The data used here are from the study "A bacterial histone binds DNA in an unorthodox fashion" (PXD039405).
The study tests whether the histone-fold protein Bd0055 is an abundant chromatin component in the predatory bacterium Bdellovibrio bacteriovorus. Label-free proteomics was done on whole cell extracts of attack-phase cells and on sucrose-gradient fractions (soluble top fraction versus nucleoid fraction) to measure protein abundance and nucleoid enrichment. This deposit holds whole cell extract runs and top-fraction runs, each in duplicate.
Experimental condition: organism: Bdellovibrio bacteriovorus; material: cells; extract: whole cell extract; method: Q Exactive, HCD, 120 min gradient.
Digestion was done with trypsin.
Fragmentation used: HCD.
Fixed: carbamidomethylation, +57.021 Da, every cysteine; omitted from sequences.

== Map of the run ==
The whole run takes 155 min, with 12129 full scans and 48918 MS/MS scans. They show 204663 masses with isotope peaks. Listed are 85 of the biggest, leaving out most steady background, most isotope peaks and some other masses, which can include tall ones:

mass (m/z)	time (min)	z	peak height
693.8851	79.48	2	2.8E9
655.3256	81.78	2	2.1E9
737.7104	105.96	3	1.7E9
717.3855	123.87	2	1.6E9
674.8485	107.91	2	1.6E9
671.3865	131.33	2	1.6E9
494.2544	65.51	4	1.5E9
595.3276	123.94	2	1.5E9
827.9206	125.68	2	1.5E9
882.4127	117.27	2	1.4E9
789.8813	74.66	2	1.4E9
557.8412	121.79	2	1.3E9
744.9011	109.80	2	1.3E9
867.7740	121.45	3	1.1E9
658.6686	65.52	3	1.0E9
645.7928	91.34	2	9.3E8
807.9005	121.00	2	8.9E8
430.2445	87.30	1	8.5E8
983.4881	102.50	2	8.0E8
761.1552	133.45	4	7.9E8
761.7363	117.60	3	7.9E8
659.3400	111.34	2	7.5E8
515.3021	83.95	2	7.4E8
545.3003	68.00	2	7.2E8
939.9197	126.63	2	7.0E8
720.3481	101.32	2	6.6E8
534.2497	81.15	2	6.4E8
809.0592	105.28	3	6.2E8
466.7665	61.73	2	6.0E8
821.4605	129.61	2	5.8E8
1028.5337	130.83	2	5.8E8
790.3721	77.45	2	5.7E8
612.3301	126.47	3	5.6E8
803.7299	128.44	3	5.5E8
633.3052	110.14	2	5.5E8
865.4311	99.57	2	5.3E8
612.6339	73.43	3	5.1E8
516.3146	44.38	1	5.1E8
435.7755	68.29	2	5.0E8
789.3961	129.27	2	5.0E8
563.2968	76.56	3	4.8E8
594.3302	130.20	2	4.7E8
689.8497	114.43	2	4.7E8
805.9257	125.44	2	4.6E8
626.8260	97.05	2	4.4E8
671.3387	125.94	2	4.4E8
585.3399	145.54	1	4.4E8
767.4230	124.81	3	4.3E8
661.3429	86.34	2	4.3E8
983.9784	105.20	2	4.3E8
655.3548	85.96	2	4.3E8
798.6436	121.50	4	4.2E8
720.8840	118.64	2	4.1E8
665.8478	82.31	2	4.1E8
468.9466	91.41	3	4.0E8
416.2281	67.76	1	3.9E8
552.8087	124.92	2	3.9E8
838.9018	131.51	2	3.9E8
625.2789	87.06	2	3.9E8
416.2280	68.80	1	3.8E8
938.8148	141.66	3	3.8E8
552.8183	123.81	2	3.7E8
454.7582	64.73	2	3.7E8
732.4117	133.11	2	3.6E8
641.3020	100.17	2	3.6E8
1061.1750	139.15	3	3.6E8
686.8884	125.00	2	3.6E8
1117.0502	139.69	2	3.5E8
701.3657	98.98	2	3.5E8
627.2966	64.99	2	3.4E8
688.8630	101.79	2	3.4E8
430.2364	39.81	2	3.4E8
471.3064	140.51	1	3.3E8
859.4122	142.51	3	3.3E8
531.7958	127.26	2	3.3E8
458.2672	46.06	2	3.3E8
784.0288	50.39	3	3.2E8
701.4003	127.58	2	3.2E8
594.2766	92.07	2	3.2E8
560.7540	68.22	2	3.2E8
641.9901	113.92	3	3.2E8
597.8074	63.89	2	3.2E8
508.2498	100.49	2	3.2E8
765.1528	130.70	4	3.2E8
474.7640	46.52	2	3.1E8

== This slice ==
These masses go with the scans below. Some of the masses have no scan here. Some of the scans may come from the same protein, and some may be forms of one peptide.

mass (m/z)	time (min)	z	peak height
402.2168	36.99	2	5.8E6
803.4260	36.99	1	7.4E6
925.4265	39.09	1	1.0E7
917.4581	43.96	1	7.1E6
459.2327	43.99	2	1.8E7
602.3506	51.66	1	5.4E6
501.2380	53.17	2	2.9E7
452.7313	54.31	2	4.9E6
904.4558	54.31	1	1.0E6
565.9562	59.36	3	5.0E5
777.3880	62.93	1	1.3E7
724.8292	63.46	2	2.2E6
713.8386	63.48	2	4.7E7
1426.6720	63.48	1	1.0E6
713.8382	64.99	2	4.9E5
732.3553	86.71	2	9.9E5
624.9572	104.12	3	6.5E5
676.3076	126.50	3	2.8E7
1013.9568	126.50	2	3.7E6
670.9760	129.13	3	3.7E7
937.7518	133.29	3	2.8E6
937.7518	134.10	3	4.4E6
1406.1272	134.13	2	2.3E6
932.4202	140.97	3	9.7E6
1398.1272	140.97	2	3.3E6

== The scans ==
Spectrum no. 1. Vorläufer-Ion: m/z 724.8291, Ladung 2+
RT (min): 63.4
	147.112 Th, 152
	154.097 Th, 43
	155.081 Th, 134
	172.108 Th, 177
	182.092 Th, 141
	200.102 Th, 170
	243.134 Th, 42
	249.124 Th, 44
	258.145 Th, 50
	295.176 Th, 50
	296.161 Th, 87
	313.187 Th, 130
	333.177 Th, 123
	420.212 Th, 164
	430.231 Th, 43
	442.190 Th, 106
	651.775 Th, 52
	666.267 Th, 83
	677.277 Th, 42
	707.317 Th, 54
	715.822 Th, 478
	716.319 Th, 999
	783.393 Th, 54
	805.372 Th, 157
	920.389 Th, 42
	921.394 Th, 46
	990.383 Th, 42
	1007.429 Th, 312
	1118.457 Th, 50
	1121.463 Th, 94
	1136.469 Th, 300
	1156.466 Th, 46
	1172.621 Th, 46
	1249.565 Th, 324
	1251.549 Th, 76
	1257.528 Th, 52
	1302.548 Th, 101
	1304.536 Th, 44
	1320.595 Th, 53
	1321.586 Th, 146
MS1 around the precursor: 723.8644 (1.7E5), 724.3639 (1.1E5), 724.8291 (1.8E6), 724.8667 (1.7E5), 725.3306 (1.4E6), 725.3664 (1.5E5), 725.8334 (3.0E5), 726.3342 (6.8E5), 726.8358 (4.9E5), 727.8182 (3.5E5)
Possible peptides:
* QALESDYTVSGEK, carrying a sodium ion in place of a proton (+21.982 Da) at an undetermined site 0.90
Protein: Putative hydrolase (Bd0978, Q6MP85)
Interpreted peaks: 147.112 = y1, 333.177 = y3, 420.212 = y4, 783.393 = y7, 920.389 = y8, 1007.429 = y9, 1136.469 = y10, 1249.565 = y11, 1320.595 = y12, 200.102 = b2, 313.187 = b3, 666.267 = b6, 1302.548 = b12, 258.145 = y2-H2O, 1118.457 = y10-H2O, 182.092 = b2-H2O, 295.176 = b3-H2O, 296.161 = b3-NH3, 1156.466 = b11-NH3, 172.108 = a2, 715.822 = parent-H2O 2+, 716.319 = parent-NH3 2+, 243.134 = int LE, 921.394 = y8 M+1

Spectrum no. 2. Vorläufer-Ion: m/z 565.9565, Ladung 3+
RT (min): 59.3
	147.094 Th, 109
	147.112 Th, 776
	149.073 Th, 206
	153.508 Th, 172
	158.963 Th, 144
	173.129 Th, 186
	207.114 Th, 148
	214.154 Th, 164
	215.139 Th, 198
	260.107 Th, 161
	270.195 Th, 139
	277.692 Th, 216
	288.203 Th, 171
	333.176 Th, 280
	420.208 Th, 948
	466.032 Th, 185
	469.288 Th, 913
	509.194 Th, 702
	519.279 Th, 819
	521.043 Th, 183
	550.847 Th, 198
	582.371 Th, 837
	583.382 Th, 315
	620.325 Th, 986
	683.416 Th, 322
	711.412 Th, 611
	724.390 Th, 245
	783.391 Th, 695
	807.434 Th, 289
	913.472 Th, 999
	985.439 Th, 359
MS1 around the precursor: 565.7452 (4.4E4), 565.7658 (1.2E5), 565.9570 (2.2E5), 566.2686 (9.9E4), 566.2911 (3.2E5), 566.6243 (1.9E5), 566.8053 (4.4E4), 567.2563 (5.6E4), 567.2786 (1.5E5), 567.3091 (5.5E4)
Against scan 1, this peptide measures about 247.20 Da heavier. Recurring here: scan 1's y1, y3, y4 and y7. Shifted by that mass: scan 1's b6 to 913.472 (b8 here).
Possible peptides:
* LRQALESDYTVSGEK 0.99
Protein: Putative hydrolase (Bd0978, Q6MP85)
Interpreted peaks: 147.112 = y1, 333.176 = y3, 420.208 = y4, 519.279 = y5, 620.325 = y6, 783.391 = y7, 985.439 = y9, 270.195 = b2, 469.288 = b4, 582.371 = b5, 711.412 = b6, 913.472 = b8, 683.416 = a6

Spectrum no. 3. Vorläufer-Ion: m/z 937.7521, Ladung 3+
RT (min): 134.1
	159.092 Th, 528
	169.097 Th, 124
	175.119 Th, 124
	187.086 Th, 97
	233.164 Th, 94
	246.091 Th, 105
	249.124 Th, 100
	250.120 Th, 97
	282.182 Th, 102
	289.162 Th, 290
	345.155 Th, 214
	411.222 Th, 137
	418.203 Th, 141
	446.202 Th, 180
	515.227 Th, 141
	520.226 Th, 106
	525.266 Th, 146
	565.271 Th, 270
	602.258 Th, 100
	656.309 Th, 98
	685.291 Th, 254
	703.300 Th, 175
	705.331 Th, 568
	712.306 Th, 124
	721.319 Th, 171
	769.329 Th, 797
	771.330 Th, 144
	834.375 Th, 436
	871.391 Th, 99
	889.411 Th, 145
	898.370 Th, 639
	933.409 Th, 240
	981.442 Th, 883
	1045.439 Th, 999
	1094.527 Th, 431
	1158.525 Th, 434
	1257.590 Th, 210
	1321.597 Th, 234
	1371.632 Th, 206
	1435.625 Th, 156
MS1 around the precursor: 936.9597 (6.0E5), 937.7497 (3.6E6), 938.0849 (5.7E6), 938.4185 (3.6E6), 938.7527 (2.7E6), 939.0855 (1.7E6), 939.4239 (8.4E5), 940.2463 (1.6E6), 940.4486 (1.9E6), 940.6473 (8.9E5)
Possible peptides:
* TGWTSSTPALENMNYLFEGM[Oxidation]FENR 0.99
Protein: Putative hydrolase (Bd0978, Q6MP85)
Interpreted peaks: 175.119 = y1, 289.162 = y2, 418.203 = y3, 565.271 = y4, 712.306 = y5, 769.329 = y6, 898.370 = y7, 1045.439 = y8, 1158.525 = y9, 1321.597 = y10, 1435.625 = y11, 345.155 = b3, 446.202 = b4, 721.319 = b7, 889.411 = b9, 705.331 = y6-CH4SO, 834.375 = y7-CH4SO, 981.442 = y8-CH4SO, 1094.527 = y9-CH4SO, 1257.590 = y10-CH4SO, 1371.632 = y11-CH4SO, 515.227 = b5-H2O, 602.258 = b6-H2O, 703.300 = b7-H2O, 871.391 = b9-H2O, 169.097 = int PA, 246.091 = int NM, 282.182 = int PAL, 411.222 = int PALE, 525.266 = int PALEN, 656.309 = int PALENM, 159.092 = imm. W

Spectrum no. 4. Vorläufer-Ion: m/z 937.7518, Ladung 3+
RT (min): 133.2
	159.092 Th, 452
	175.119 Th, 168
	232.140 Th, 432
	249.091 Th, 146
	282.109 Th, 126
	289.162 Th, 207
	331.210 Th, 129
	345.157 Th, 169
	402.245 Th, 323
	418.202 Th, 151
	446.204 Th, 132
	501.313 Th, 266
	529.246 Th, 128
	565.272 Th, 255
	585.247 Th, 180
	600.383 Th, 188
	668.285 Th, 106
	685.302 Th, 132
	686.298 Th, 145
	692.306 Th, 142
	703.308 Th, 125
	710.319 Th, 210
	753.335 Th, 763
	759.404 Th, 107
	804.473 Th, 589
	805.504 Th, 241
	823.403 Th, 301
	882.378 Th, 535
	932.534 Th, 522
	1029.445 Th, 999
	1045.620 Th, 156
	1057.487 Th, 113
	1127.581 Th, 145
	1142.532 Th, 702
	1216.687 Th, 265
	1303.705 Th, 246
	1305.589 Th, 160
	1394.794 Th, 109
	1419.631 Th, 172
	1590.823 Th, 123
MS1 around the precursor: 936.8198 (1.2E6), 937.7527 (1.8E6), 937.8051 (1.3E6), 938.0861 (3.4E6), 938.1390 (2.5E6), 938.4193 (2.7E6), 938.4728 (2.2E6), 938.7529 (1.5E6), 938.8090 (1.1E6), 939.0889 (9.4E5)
The same precursor as scan 3. A modification may sit on another residue here, which would move the fragments between the two sites. Recurring here: that scan's b3, b4, y1, y2, y3 and y4.
Possible peptides:
* TGWTSSTPALENM[Oxidation]NYLFEGMFENR 0.99
Protein: Putative hydrolase (Bd0978, Q6MP85)
Interpreted peaks: 175.119 = y1, 289.162 = y2, 418.202 = y3, 565.272 = y4, 753.335 = y6, 882.378 = y7, 1029.445 = y8, 1142.532 = y9, 1305.589 = y10, 1419.631 = y11, 710.319 = y11 2+, 345.157 = b3, 446.204 = b4, 703.308 = b7-H2O, 159.092 = imm. W
Likely interfering peptide: M[Oxidation]TAGGLYIPDSVADTSGNLQGFVVAVGR (3+, m/z 937.81): 232.140 = y2, 249.091 = b2, 331.210 = y3, 402.245 = y4, 501.313 = y5, 600.383 = y6, 804.473 = y8, 823.403 = b8, 932.534 = y9, 1045.620 = y10, 1216.687 = y12, 1303.705 = y13, 1590.823 = y16

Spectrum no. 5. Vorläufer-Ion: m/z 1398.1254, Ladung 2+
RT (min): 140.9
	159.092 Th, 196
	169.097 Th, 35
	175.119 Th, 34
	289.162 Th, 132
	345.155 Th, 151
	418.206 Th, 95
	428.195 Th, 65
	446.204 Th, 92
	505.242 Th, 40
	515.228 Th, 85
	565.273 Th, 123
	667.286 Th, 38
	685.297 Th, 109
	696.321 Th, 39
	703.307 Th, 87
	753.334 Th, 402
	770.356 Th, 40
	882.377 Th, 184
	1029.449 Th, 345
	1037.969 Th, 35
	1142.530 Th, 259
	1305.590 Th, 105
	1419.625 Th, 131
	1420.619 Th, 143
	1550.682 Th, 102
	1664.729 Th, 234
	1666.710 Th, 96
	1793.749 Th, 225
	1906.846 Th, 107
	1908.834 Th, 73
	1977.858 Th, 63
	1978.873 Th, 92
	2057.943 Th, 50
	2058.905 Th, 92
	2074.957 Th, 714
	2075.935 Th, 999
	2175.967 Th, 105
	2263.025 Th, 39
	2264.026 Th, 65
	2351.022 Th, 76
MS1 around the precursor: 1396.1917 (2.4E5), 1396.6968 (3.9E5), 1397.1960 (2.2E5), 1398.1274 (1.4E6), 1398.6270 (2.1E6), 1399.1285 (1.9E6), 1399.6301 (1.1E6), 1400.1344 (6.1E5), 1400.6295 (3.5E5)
Against scan 4, the neutral mass is about 16.00 Da lighter. Recurring here: scan 4's y3, y4, y6, y7, y8, y9, y10 and y11.
Possible peptides:
* TGWTSSTPALENMNYLFEGMFENR 0.99
Protein: Putative hydrolase (Bd0978, Q6MP85)
Interpreted peaks: 175.119 = y1, 289.162 = y2, 418.206 = y3, 565.273 = y4, 696.321 = y5, 753.334 = y6, 882.377 = y7, 1029.449 = y8, 1142.530 = y9, 1305.590 = y10, 1419.625 = y11, 1550.682 = y12, 1664.729 = y13, 1793.749 = y14, 1906.846 = y15, 1977.858 = y16, 2074.957 = y17, 1037.969 = y17 2+, 2175.967 = y18, 2263.025 = y19, 345.155 = b3, 446.204 = b4, 2057.943 = y17-NH3, 428.195 = b4-H2O, 515.228 = b5-H2O, 703.307 = b7-H2O, 169.097 = int PA, 159.092 = imm. W, 1420.619 = y11 M+1, 1978.873 = y16 M+1, 2264.026 = y19 M+1

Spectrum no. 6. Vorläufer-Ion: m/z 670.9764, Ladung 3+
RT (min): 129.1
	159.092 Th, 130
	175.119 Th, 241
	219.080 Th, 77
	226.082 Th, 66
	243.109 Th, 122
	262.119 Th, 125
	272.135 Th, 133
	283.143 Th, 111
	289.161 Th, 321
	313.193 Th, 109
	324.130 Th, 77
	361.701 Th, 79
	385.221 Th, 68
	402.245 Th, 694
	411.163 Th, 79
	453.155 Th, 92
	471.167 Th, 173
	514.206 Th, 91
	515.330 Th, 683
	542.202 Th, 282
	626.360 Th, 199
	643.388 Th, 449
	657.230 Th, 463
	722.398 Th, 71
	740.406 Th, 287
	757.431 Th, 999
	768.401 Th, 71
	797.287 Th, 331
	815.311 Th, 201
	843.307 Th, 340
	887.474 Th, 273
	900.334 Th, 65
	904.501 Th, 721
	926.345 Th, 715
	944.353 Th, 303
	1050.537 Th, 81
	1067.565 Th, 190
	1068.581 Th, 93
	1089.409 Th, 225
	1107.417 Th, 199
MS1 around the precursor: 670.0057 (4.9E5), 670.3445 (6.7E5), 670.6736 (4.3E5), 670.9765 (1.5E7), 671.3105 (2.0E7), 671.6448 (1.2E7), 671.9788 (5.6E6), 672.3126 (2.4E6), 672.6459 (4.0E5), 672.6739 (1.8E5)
Possible peptides:
* DMSHADWTYFNQLLNR 0.99
Protein: Putative hydrolase (Bd0978, Q6MP85)
Interpreted peaks: 175.119 = y1, 289.161 = y2, 402.245 = y3, 515.330 = y4, 643.388 = y5, 757.431 = y6, 904.501 = y7, 1067.565 = y8, 471.167 = b4, 542.202 = b5, 657.230 = b6, 843.307 = b7, 944.353 = b8, 1107.417 = b9, 272.135 = y2-NH3, 385.221 = y3-NH3, 626.360 = y5-NH3, 740.406 = y6-NH3, 887.474 = y7-NH3, 1050.537 = y8-NH3, 453.155 = b4-H2O, 926.345 = b8-H2O, 1089.409 = b9-H2O, 219.080 = a2, 514.206 = a5, 815.311 = a7, 243.109 = int NQ, 262.119 = int FN, 324.130 = int HAD, 411.163 = int SHAD, 159.092 = imm. W

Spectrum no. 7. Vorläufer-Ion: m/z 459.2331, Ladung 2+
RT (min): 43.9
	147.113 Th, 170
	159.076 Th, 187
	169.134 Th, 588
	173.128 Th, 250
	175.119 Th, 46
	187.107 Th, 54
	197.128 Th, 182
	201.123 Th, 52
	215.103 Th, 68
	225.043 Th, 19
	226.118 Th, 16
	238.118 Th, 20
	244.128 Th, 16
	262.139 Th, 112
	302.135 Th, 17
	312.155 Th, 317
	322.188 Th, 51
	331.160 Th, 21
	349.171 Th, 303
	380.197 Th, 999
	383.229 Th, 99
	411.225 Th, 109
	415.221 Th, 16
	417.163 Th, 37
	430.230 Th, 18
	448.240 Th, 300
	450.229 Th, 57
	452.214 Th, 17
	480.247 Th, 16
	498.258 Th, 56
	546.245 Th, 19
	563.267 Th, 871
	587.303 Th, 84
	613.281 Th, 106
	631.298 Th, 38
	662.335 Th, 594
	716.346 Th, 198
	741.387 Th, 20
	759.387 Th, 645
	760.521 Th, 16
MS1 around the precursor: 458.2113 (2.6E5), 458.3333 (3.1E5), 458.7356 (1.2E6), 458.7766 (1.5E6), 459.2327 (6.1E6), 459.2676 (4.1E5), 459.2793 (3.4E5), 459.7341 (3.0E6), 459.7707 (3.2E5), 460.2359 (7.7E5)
Possible peptides:
* GTPVDVSDK 0.99
Protein: Putative hydrolase (Bd0978, Q6MP85)
Interpreted peaks: 147.113 = y1, 262.139 = y2, 349.171 = y3, 448.240 = y4, 563.267 = y5, 662.335 = y6, 759.387 = y7, 380.197 = y7 2+, 159.076 = b2, 244.128 = y2-H2O, 331.160 = y3-H2O, 430.230 = y4-H2O, 546.245 = y5-NH3, 238.118 = b3-H2O, 452.214 = b5-H2O, 450.229 = parent-H2O 2+, 169.134 = int PV-CO, 187.107 = int VS, 197.128 = int PV, 215.103 = int VD, 302.135 = int DVS, 312.155 = int PVD, 411.225 = int PVDV, 417.163 = int DVSD, 498.258 = int PVDVS, 613.281 = int PVDVSD

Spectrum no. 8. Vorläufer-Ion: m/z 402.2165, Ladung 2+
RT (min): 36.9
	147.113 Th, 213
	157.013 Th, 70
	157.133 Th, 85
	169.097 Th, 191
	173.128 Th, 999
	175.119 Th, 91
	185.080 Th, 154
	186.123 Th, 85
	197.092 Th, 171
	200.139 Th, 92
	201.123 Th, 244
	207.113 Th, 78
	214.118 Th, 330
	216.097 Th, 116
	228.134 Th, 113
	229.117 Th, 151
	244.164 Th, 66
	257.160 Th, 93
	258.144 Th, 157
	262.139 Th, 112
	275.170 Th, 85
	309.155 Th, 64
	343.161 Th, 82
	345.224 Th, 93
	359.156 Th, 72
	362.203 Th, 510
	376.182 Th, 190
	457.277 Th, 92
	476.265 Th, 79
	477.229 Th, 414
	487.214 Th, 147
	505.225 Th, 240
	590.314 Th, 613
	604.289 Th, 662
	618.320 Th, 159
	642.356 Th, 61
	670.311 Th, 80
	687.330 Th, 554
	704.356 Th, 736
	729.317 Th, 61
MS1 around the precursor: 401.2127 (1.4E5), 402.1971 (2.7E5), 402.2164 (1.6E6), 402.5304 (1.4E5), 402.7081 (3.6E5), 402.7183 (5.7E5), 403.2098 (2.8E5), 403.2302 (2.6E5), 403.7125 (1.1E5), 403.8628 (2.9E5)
Possible peptides:
* VNLDSQK 0.99
Protein: Putative hydrolase (Bd0978, Q6MP85)
Interpreted peaks: 147.113 = y1, 275.170 = y2, 362.203 = y3, 477.229 = y4, 590.314 = y5, 704.356 = y6, 214.118 = b2, 257.160 = y2-H2O, 258.144 = y2-NH3, 687.330 = y6-NH3, 197.092 = b2-NH3, 186.123 = a2, 200.139 = int NL-CO, 201.123 = int LD-CO, 216.097 = int SQ, 228.134 = int NL, 229.117 = int LD, 343.161 = int NLD

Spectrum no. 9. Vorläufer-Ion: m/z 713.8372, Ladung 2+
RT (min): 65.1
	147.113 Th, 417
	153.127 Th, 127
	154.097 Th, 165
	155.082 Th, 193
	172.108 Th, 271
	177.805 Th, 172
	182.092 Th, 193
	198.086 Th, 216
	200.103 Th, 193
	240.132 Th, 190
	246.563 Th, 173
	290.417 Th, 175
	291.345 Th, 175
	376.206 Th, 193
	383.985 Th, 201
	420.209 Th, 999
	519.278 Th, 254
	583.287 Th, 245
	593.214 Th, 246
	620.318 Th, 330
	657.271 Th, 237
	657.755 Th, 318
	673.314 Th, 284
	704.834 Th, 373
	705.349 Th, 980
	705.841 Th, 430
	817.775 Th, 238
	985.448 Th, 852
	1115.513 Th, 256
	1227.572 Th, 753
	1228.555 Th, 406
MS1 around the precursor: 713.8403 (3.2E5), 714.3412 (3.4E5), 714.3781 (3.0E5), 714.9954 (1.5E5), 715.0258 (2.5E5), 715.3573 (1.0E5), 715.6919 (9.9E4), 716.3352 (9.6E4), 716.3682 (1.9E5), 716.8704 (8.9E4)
Compared with scan 1, the neutral mass is about 21.98 Da lighter. The peaks in common include that scan's b2, y1 and y4. Shifted by that mass: scan 1's y9 to 985.448, y11 to 1227.572.
Possible peptides:
* QALESDYTVSGEK 0.99
Protein: Putative hydrolase (Bd0978, Q6MP85)
Interpreted peaks: 147.113 = y1, 420.209 = y4, 519.278 = y5, 620.318 = y6, 985.448 = y9, 1227.572 = y11, 200.103 = b2, 182.092 = b2-H2O, 172.108 = a2, 704.834 = parent-H2O 2+

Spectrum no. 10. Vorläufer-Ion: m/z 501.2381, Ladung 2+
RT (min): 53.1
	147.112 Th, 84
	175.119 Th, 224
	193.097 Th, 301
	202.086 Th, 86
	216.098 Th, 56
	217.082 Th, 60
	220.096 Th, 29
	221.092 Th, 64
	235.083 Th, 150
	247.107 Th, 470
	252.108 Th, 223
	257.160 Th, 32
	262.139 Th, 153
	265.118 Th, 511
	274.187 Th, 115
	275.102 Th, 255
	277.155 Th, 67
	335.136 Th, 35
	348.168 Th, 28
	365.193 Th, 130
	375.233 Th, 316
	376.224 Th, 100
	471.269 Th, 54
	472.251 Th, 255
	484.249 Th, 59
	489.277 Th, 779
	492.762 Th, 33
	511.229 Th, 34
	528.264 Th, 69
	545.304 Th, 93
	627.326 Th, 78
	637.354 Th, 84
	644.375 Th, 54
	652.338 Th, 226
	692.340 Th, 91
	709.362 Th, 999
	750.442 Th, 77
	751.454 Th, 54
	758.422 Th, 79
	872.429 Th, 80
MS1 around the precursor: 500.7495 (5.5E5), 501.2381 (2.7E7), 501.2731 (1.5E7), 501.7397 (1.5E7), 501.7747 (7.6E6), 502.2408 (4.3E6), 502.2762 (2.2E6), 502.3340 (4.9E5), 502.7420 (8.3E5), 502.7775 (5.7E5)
Possible peptides:
* EYGYNTVR 0.99
Protein: Putative hydrolase (Bd0978, Q6MP85)
Interpreted peaks: 175.119 = y1, 274.187 = y2, 375.233 = y3, 489.277 = y4, 652.338 = y5, 709.362 = y6, 872.429 = y7, 257.160 = y2-NH3, 471.269 = y4-H2O, 472.251 = y4-NH3, 692.340 = y6-NH3, 275.102 = b2-H2O, 265.118 = a2, 193.097 = int YG-CO, 216.098 = int NT, 221.092 = int YG, 335.136 = int GYN
Likely interfering peptide: NHLYVIDK (2+, m/z 501.27): 147.112 = y1, 252.108 = b2, 262.139 = y2, 365.193 = b3, 627.326 = b5, 637.354 = y5, 750.442 = y6

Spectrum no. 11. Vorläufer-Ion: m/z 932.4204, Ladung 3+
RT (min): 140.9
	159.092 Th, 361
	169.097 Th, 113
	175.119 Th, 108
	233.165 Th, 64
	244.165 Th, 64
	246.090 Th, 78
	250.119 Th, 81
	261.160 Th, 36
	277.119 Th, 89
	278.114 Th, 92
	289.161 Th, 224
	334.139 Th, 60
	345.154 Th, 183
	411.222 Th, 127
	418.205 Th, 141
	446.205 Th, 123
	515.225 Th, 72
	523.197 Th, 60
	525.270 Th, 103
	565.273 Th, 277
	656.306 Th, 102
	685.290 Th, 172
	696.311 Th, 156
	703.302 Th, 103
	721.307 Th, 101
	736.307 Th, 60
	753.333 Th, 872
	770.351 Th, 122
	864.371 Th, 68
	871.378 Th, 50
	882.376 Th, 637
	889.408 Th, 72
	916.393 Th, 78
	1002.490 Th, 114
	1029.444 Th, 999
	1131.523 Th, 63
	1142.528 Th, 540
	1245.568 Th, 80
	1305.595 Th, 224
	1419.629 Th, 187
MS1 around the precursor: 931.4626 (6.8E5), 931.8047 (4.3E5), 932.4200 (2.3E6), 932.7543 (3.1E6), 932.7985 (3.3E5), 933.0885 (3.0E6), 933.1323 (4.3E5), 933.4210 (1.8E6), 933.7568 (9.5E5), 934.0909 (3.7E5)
The same neutral mass as scan 5, at another charge and at about the same time. Recurring here: that scan's y4, y5, y6, y7, y8, y9, y10 and y11.
Possible peptides:
* TGWTSSTPALENMNYLFEGMFENR 0.99
Protein: Putative hydrolase (Bd0978, Q6MP85)
Interpreted peaks: 175.119 = y1, 289.161 = y2, 418.205 = y3, 565.273 = y4, 696.311 = y5, 753.333 = y6, 882.376 = y7, 1029.444 = y8, 515.225 = y8 2+, 1142.528 = y9, 1305.595 = y10, 1419.629 = y11, 345.154 = b3, 446.205 = b4, 721.307 = b7, 889.408 = b9, 1002.490 = b10, 1131.523 = b11, 1245.568 = b12, 736.307 = y6-NH3, 864.371 = y7-H2O, 703.302 = b7-H2O, 169.097 = int PA, 233.165 = int LF-CO, 246.090 = int NM, 250.119 = int NY-CO, 261.160 = int LF, 277.119 = int FE, 278.114 = int NY, 334.139 = int FEG, 411.222 = int PALE, 523.197 = int NMNY, 656.306 = int PALENM, 159.092 = imm. W

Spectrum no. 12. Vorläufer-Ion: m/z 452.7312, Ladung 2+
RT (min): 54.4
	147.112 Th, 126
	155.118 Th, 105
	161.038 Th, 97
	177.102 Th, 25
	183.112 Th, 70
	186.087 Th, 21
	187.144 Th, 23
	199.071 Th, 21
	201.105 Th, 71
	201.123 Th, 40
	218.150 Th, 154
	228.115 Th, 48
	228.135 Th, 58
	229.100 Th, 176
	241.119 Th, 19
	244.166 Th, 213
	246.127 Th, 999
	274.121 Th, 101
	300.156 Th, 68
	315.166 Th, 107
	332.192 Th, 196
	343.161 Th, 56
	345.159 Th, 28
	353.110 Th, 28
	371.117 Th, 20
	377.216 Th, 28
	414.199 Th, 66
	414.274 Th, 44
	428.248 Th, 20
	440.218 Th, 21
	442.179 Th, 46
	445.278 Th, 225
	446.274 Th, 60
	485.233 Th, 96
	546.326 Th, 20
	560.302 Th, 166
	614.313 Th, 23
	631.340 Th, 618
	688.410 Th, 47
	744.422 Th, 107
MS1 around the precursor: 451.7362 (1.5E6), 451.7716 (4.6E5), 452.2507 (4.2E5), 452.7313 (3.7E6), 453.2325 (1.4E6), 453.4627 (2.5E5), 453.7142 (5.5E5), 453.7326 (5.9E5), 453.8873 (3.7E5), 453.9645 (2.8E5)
Possible peptides:
* CLADINAK 0.99
Protein: Putative hydrolase (Bd0978, Q6MP85)
Interpreted peaks: 147.112 = y1, 218.150 = y2, 332.192 = y3, 445.278 = y4, 560.302 = y5, 631.340 = y6, 744.422 = y7, 274.121 = b2, 345.159 = b3, 201.123 = y2-NH3, 315.166 = y3-NH3, 428.248 = y4-NH3, 614.313 = y6-NH3, 442.179 = b4-H2O, 246.127 = a2, 186.087 = int NA, 228.135 = int IN, 300.156 = int LAD, 343.161 = int DIN, 414.199 = int ADIN

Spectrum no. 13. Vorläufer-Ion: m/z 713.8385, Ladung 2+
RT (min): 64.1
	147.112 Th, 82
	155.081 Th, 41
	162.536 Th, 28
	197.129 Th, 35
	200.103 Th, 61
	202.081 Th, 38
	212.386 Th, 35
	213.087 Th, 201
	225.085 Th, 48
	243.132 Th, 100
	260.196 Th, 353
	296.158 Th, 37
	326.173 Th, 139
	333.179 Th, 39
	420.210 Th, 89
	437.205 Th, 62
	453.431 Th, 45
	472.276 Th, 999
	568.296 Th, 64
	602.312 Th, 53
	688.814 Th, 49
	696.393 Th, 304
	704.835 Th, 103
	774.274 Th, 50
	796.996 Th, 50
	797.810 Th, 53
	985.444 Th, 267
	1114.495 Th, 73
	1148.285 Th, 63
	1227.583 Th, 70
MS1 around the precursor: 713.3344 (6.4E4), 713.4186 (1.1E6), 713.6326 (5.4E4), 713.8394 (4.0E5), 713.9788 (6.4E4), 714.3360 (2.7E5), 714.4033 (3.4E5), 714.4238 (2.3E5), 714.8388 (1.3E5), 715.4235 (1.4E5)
Same precursor as scan 9. Shared peaks include that scan's b2, y1, y4, y9 and y11.
Possible peptides:
* QALESDYTVSGEK 0.99
Protein: Putative hydrolase (Bd0978, Q6MP85)
Interpreted peaks: 147.112 = y1, 333.179 = y3, 420.210 = y4, 985.444 = y9, 1114.495 = y10, 1227.583 = y11, 200.103 = b2, 602.312 = y6-H2O, 296.158 = b3-NH3, 704.835 = parent-H2O 2+

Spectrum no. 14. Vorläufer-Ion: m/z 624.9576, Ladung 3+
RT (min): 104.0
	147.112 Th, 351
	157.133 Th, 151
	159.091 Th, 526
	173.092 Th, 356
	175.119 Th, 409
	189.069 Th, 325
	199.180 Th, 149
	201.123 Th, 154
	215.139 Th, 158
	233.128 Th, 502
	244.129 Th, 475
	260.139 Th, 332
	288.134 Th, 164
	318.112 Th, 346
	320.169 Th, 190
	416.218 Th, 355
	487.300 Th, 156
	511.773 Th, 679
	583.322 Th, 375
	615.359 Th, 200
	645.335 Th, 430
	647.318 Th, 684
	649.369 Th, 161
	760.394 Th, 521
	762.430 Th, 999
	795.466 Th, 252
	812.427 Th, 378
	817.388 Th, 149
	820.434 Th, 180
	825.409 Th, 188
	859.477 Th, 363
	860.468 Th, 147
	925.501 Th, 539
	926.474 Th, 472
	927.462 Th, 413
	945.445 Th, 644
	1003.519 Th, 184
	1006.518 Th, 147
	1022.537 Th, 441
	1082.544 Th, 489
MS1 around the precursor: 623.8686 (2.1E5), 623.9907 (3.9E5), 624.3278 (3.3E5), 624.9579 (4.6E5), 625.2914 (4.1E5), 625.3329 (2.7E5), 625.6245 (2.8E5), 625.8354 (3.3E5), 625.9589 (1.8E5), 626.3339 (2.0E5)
Possible peptides: unassigned

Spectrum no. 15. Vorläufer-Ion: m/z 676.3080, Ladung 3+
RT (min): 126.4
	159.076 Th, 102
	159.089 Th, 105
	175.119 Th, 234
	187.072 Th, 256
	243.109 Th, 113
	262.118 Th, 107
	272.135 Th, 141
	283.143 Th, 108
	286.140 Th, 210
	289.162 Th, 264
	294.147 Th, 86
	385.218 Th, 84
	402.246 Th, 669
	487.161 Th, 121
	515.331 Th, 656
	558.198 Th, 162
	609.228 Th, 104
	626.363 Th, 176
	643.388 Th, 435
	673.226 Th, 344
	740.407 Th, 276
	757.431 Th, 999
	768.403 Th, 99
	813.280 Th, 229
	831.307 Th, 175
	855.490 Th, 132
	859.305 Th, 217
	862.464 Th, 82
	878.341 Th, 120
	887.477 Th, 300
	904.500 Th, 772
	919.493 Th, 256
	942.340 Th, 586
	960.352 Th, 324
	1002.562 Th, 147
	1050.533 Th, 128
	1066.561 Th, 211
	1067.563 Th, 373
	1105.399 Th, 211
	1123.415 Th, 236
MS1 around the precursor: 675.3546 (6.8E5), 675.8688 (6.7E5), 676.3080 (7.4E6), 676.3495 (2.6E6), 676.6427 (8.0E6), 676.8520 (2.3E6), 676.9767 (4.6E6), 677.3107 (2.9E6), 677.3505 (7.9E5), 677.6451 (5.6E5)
Compared with scan 6, the neutral mass is about 15.99 Da heavier. Shared peaks include scan 6's y1, y2, y3, y4, y5, y6, y7 and y8. Shifted by that mass: scan 6's b4 to 487.161, b5 to 558.198, b6 to 673.226, b7 to 859.305, b8 to 960.352.
Possible peptides:
* DM[Oxidation]SHADWTYFNQLLNR 0.99
Protein: Putative hydrolase (Bd0978, Q6MP85)
Interpreted peaks: 175.119 = y1, 289.162 = y2, 402.246 = y3, 515.331 = y4, 643.388 = y5, 757.431 = y6, 904.500 = y7, 1067.563 = y8, 487.161 = b4, 558.198 = b5, 673.226 = b6, 859.305 = b7, 960.352 = b8, 1123.415 = b9, 272.135 = y2-NH3, 385.218 = y3-NH3, 626.363 = y5-NH3, 740.407 = y6-NH3, 887.477 = y7-NH3, 1050.533 = y8-NH3, 609.228 = b6-CH4SO, 942.340 = b8-H2O, 1105.399 = b9-H2O, 831.307 = a7, 159.076 = int AD-CO, 187.072 = int AD, 243.109 = int NQ, 262.118 = int FN, 159.089 = imm. W

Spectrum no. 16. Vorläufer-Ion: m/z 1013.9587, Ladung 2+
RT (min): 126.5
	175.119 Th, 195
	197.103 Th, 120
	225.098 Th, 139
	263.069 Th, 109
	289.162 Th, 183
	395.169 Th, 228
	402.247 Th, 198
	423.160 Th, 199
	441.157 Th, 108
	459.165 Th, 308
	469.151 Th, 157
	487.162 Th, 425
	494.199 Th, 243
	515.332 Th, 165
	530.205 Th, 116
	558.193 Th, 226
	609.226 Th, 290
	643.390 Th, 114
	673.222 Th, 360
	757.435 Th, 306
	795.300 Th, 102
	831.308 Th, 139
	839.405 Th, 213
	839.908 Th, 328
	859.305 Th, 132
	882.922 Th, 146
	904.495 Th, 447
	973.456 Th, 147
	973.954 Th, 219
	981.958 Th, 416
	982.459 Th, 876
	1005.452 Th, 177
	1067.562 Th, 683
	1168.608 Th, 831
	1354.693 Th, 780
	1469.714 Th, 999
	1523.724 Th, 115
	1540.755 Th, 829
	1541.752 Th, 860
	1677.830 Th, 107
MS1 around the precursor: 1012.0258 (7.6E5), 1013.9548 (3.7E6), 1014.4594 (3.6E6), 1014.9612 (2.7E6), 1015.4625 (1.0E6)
Same neutral mass as scan 15, in a different charge state and at about the same time. Recurring here: scan 15's y1, y2, y3, y4, y5, y6, y7 and y8.
Possible peptides:
* DM[Oxidation]SHADWTYFNQLLNR 0.99
Protein: Putative hydrolase (Bd0978, Q6MP85)
Interpreted peaks: 175.119 = y1, 289.162 = y2, 402.247 = y3, 515.332 = y4, 643.390 = y5, 757.435 = y6, 904.495 = y7, 1067.562 = y8, 1168.608 = y9, 1354.693 = y10, 1469.714 = y11, 1540.755 = y12, 1677.830 = y13, 839.405 = y13 2+, 882.922 = y14 2+, 263.069 = b2, 487.162 = b4, 558.193 = b5, 673.222 = b6, 859.305 = b7, 1523.724 = y12-NH3, 423.160 = b4-CH4SO, 469.151 = b4-H2O, 494.199 = b5-CH4SO, 609.226 = b6-CH4SO, 795.300 = b7-CH4SO, 459.165 = a4, 530.205 = a5, 831.308 = a7, 981.958 = parent-CH4SO 2+, 1005.452 = parent-NH3 2+, 197.103 = int SH-CO, 225.098 = int SH, 839.908 = y13 2+ M+1, 982.459 = parent-CH4SO 2+ M+1, 1541.752 = y12 M+1

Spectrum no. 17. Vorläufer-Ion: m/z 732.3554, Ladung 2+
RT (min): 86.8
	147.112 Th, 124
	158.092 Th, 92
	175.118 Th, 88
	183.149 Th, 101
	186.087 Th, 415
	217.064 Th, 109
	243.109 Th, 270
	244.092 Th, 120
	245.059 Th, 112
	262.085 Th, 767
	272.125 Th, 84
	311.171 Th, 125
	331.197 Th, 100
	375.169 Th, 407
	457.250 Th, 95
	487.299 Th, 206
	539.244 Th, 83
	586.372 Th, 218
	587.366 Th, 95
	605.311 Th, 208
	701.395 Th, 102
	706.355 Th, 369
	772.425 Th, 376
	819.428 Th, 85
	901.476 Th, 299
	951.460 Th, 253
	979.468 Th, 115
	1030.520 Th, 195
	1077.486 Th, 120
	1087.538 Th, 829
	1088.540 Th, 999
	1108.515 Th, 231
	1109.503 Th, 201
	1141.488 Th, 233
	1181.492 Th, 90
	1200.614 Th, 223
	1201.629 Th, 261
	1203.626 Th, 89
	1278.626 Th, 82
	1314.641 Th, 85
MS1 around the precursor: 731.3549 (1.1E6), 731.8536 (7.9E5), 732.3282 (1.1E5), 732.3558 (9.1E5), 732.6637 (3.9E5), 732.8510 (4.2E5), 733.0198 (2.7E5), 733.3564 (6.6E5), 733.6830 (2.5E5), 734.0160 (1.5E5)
Possible peptides:
* NAGLECITCGIQK 0.99
Protein: Putative hydrolase (Bd0978, Q6MP85)
Interpreted peaks: 147.112 = y1, 605.311 = y5, 706.355 = y6, 819.428 = y7, 979.468 = y8, 1108.515 = y9, 1278.626 = y11, 186.087 = b2, 243.109 = b3, 158.092 = a2, 375.169 = int CIT

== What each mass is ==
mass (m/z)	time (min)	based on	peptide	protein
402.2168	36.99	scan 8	VNLDSQK	Putative hydrolase (Q6MP85)
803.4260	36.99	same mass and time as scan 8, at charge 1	VNLDSQK	Putative hydrolase (Q6MP85)
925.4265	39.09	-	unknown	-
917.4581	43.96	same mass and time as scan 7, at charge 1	GTPVDVSDK	Putative hydrolase (Q6MP85)
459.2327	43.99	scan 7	GTPVDVSDK	Putative hydrolase (Q6MP85)
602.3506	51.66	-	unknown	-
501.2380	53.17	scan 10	EYGYNTVR	Putative hydrolase (Q6MP85)
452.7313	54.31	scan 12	CLADINAK	Putative hydrolase (Q6MP85)
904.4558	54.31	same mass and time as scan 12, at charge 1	CLADINAK	Putative hydrolase (Q6MP85)
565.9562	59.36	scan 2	LRQALESDYTVSGEK	Putative hydrolase (Q6MP85)
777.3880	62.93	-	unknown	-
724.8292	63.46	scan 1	QALESDYTVSGEK + a sodium ion in place of a proton (+21.982 Da) (site open)	Putative hydrolase (Q6MP85)
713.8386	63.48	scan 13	QALESDYTVSGEK	Putative hydrolase (Q6MP85)
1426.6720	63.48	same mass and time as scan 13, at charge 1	QALESDYTVSGEK	Putative hydrolase (Q6MP85)
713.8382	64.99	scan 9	QALESDYTVSGEK	Putative hydrolase (Q6MP85)
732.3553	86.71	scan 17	NAGLECITCGIQK	Putative hydrolase (Q6MP85)
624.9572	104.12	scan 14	unknown	-
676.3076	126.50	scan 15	DM[Oxidation]SHADWTYFNQLLNR	Putative hydrolase (Q6MP85)
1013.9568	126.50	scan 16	DM[Oxidation]SHADWTYFNQLLNR	Putative hydrolase (Q6MP85)
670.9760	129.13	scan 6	DMSHADWTYFNQLLNR	Putative hydrolase (Q6MP85)
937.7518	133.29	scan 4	TGWTSSTPALENM[Oxidation]NYLFEGMFENR	Putative hydrolase (Q6MP85)
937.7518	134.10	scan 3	TGWTSSTPALENMNYLFEGM[Oxidation]FENR	Putative hydrolase (Q6MP85)
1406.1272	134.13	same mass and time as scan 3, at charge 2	TGWTSSTPALENMNYLFEGM[Oxidation]FENR	Putative hydrolase (Q6MP85)
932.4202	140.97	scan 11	TGWTSSTPALENMNYLFEGMFENR	Putative hydrolase (Q6MP85)
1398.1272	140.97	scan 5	TGWTSSTPALENMNYLFEGMFENR	Putative hydrolase (Q6MP85)

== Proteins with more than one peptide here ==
- Scans 1, 2, 3, 4, 5, 6, 7, 8, 9, 10, 11, 12, 13, 15, 16 and 17: 9 peptides of Putative hydrolase (Bd0978, Q6MP85). These scans cover residues 37-49, 55-63, 75-82, 123-138, 158-181, 194-208, 228-235 and 262-268 of its 317 residues.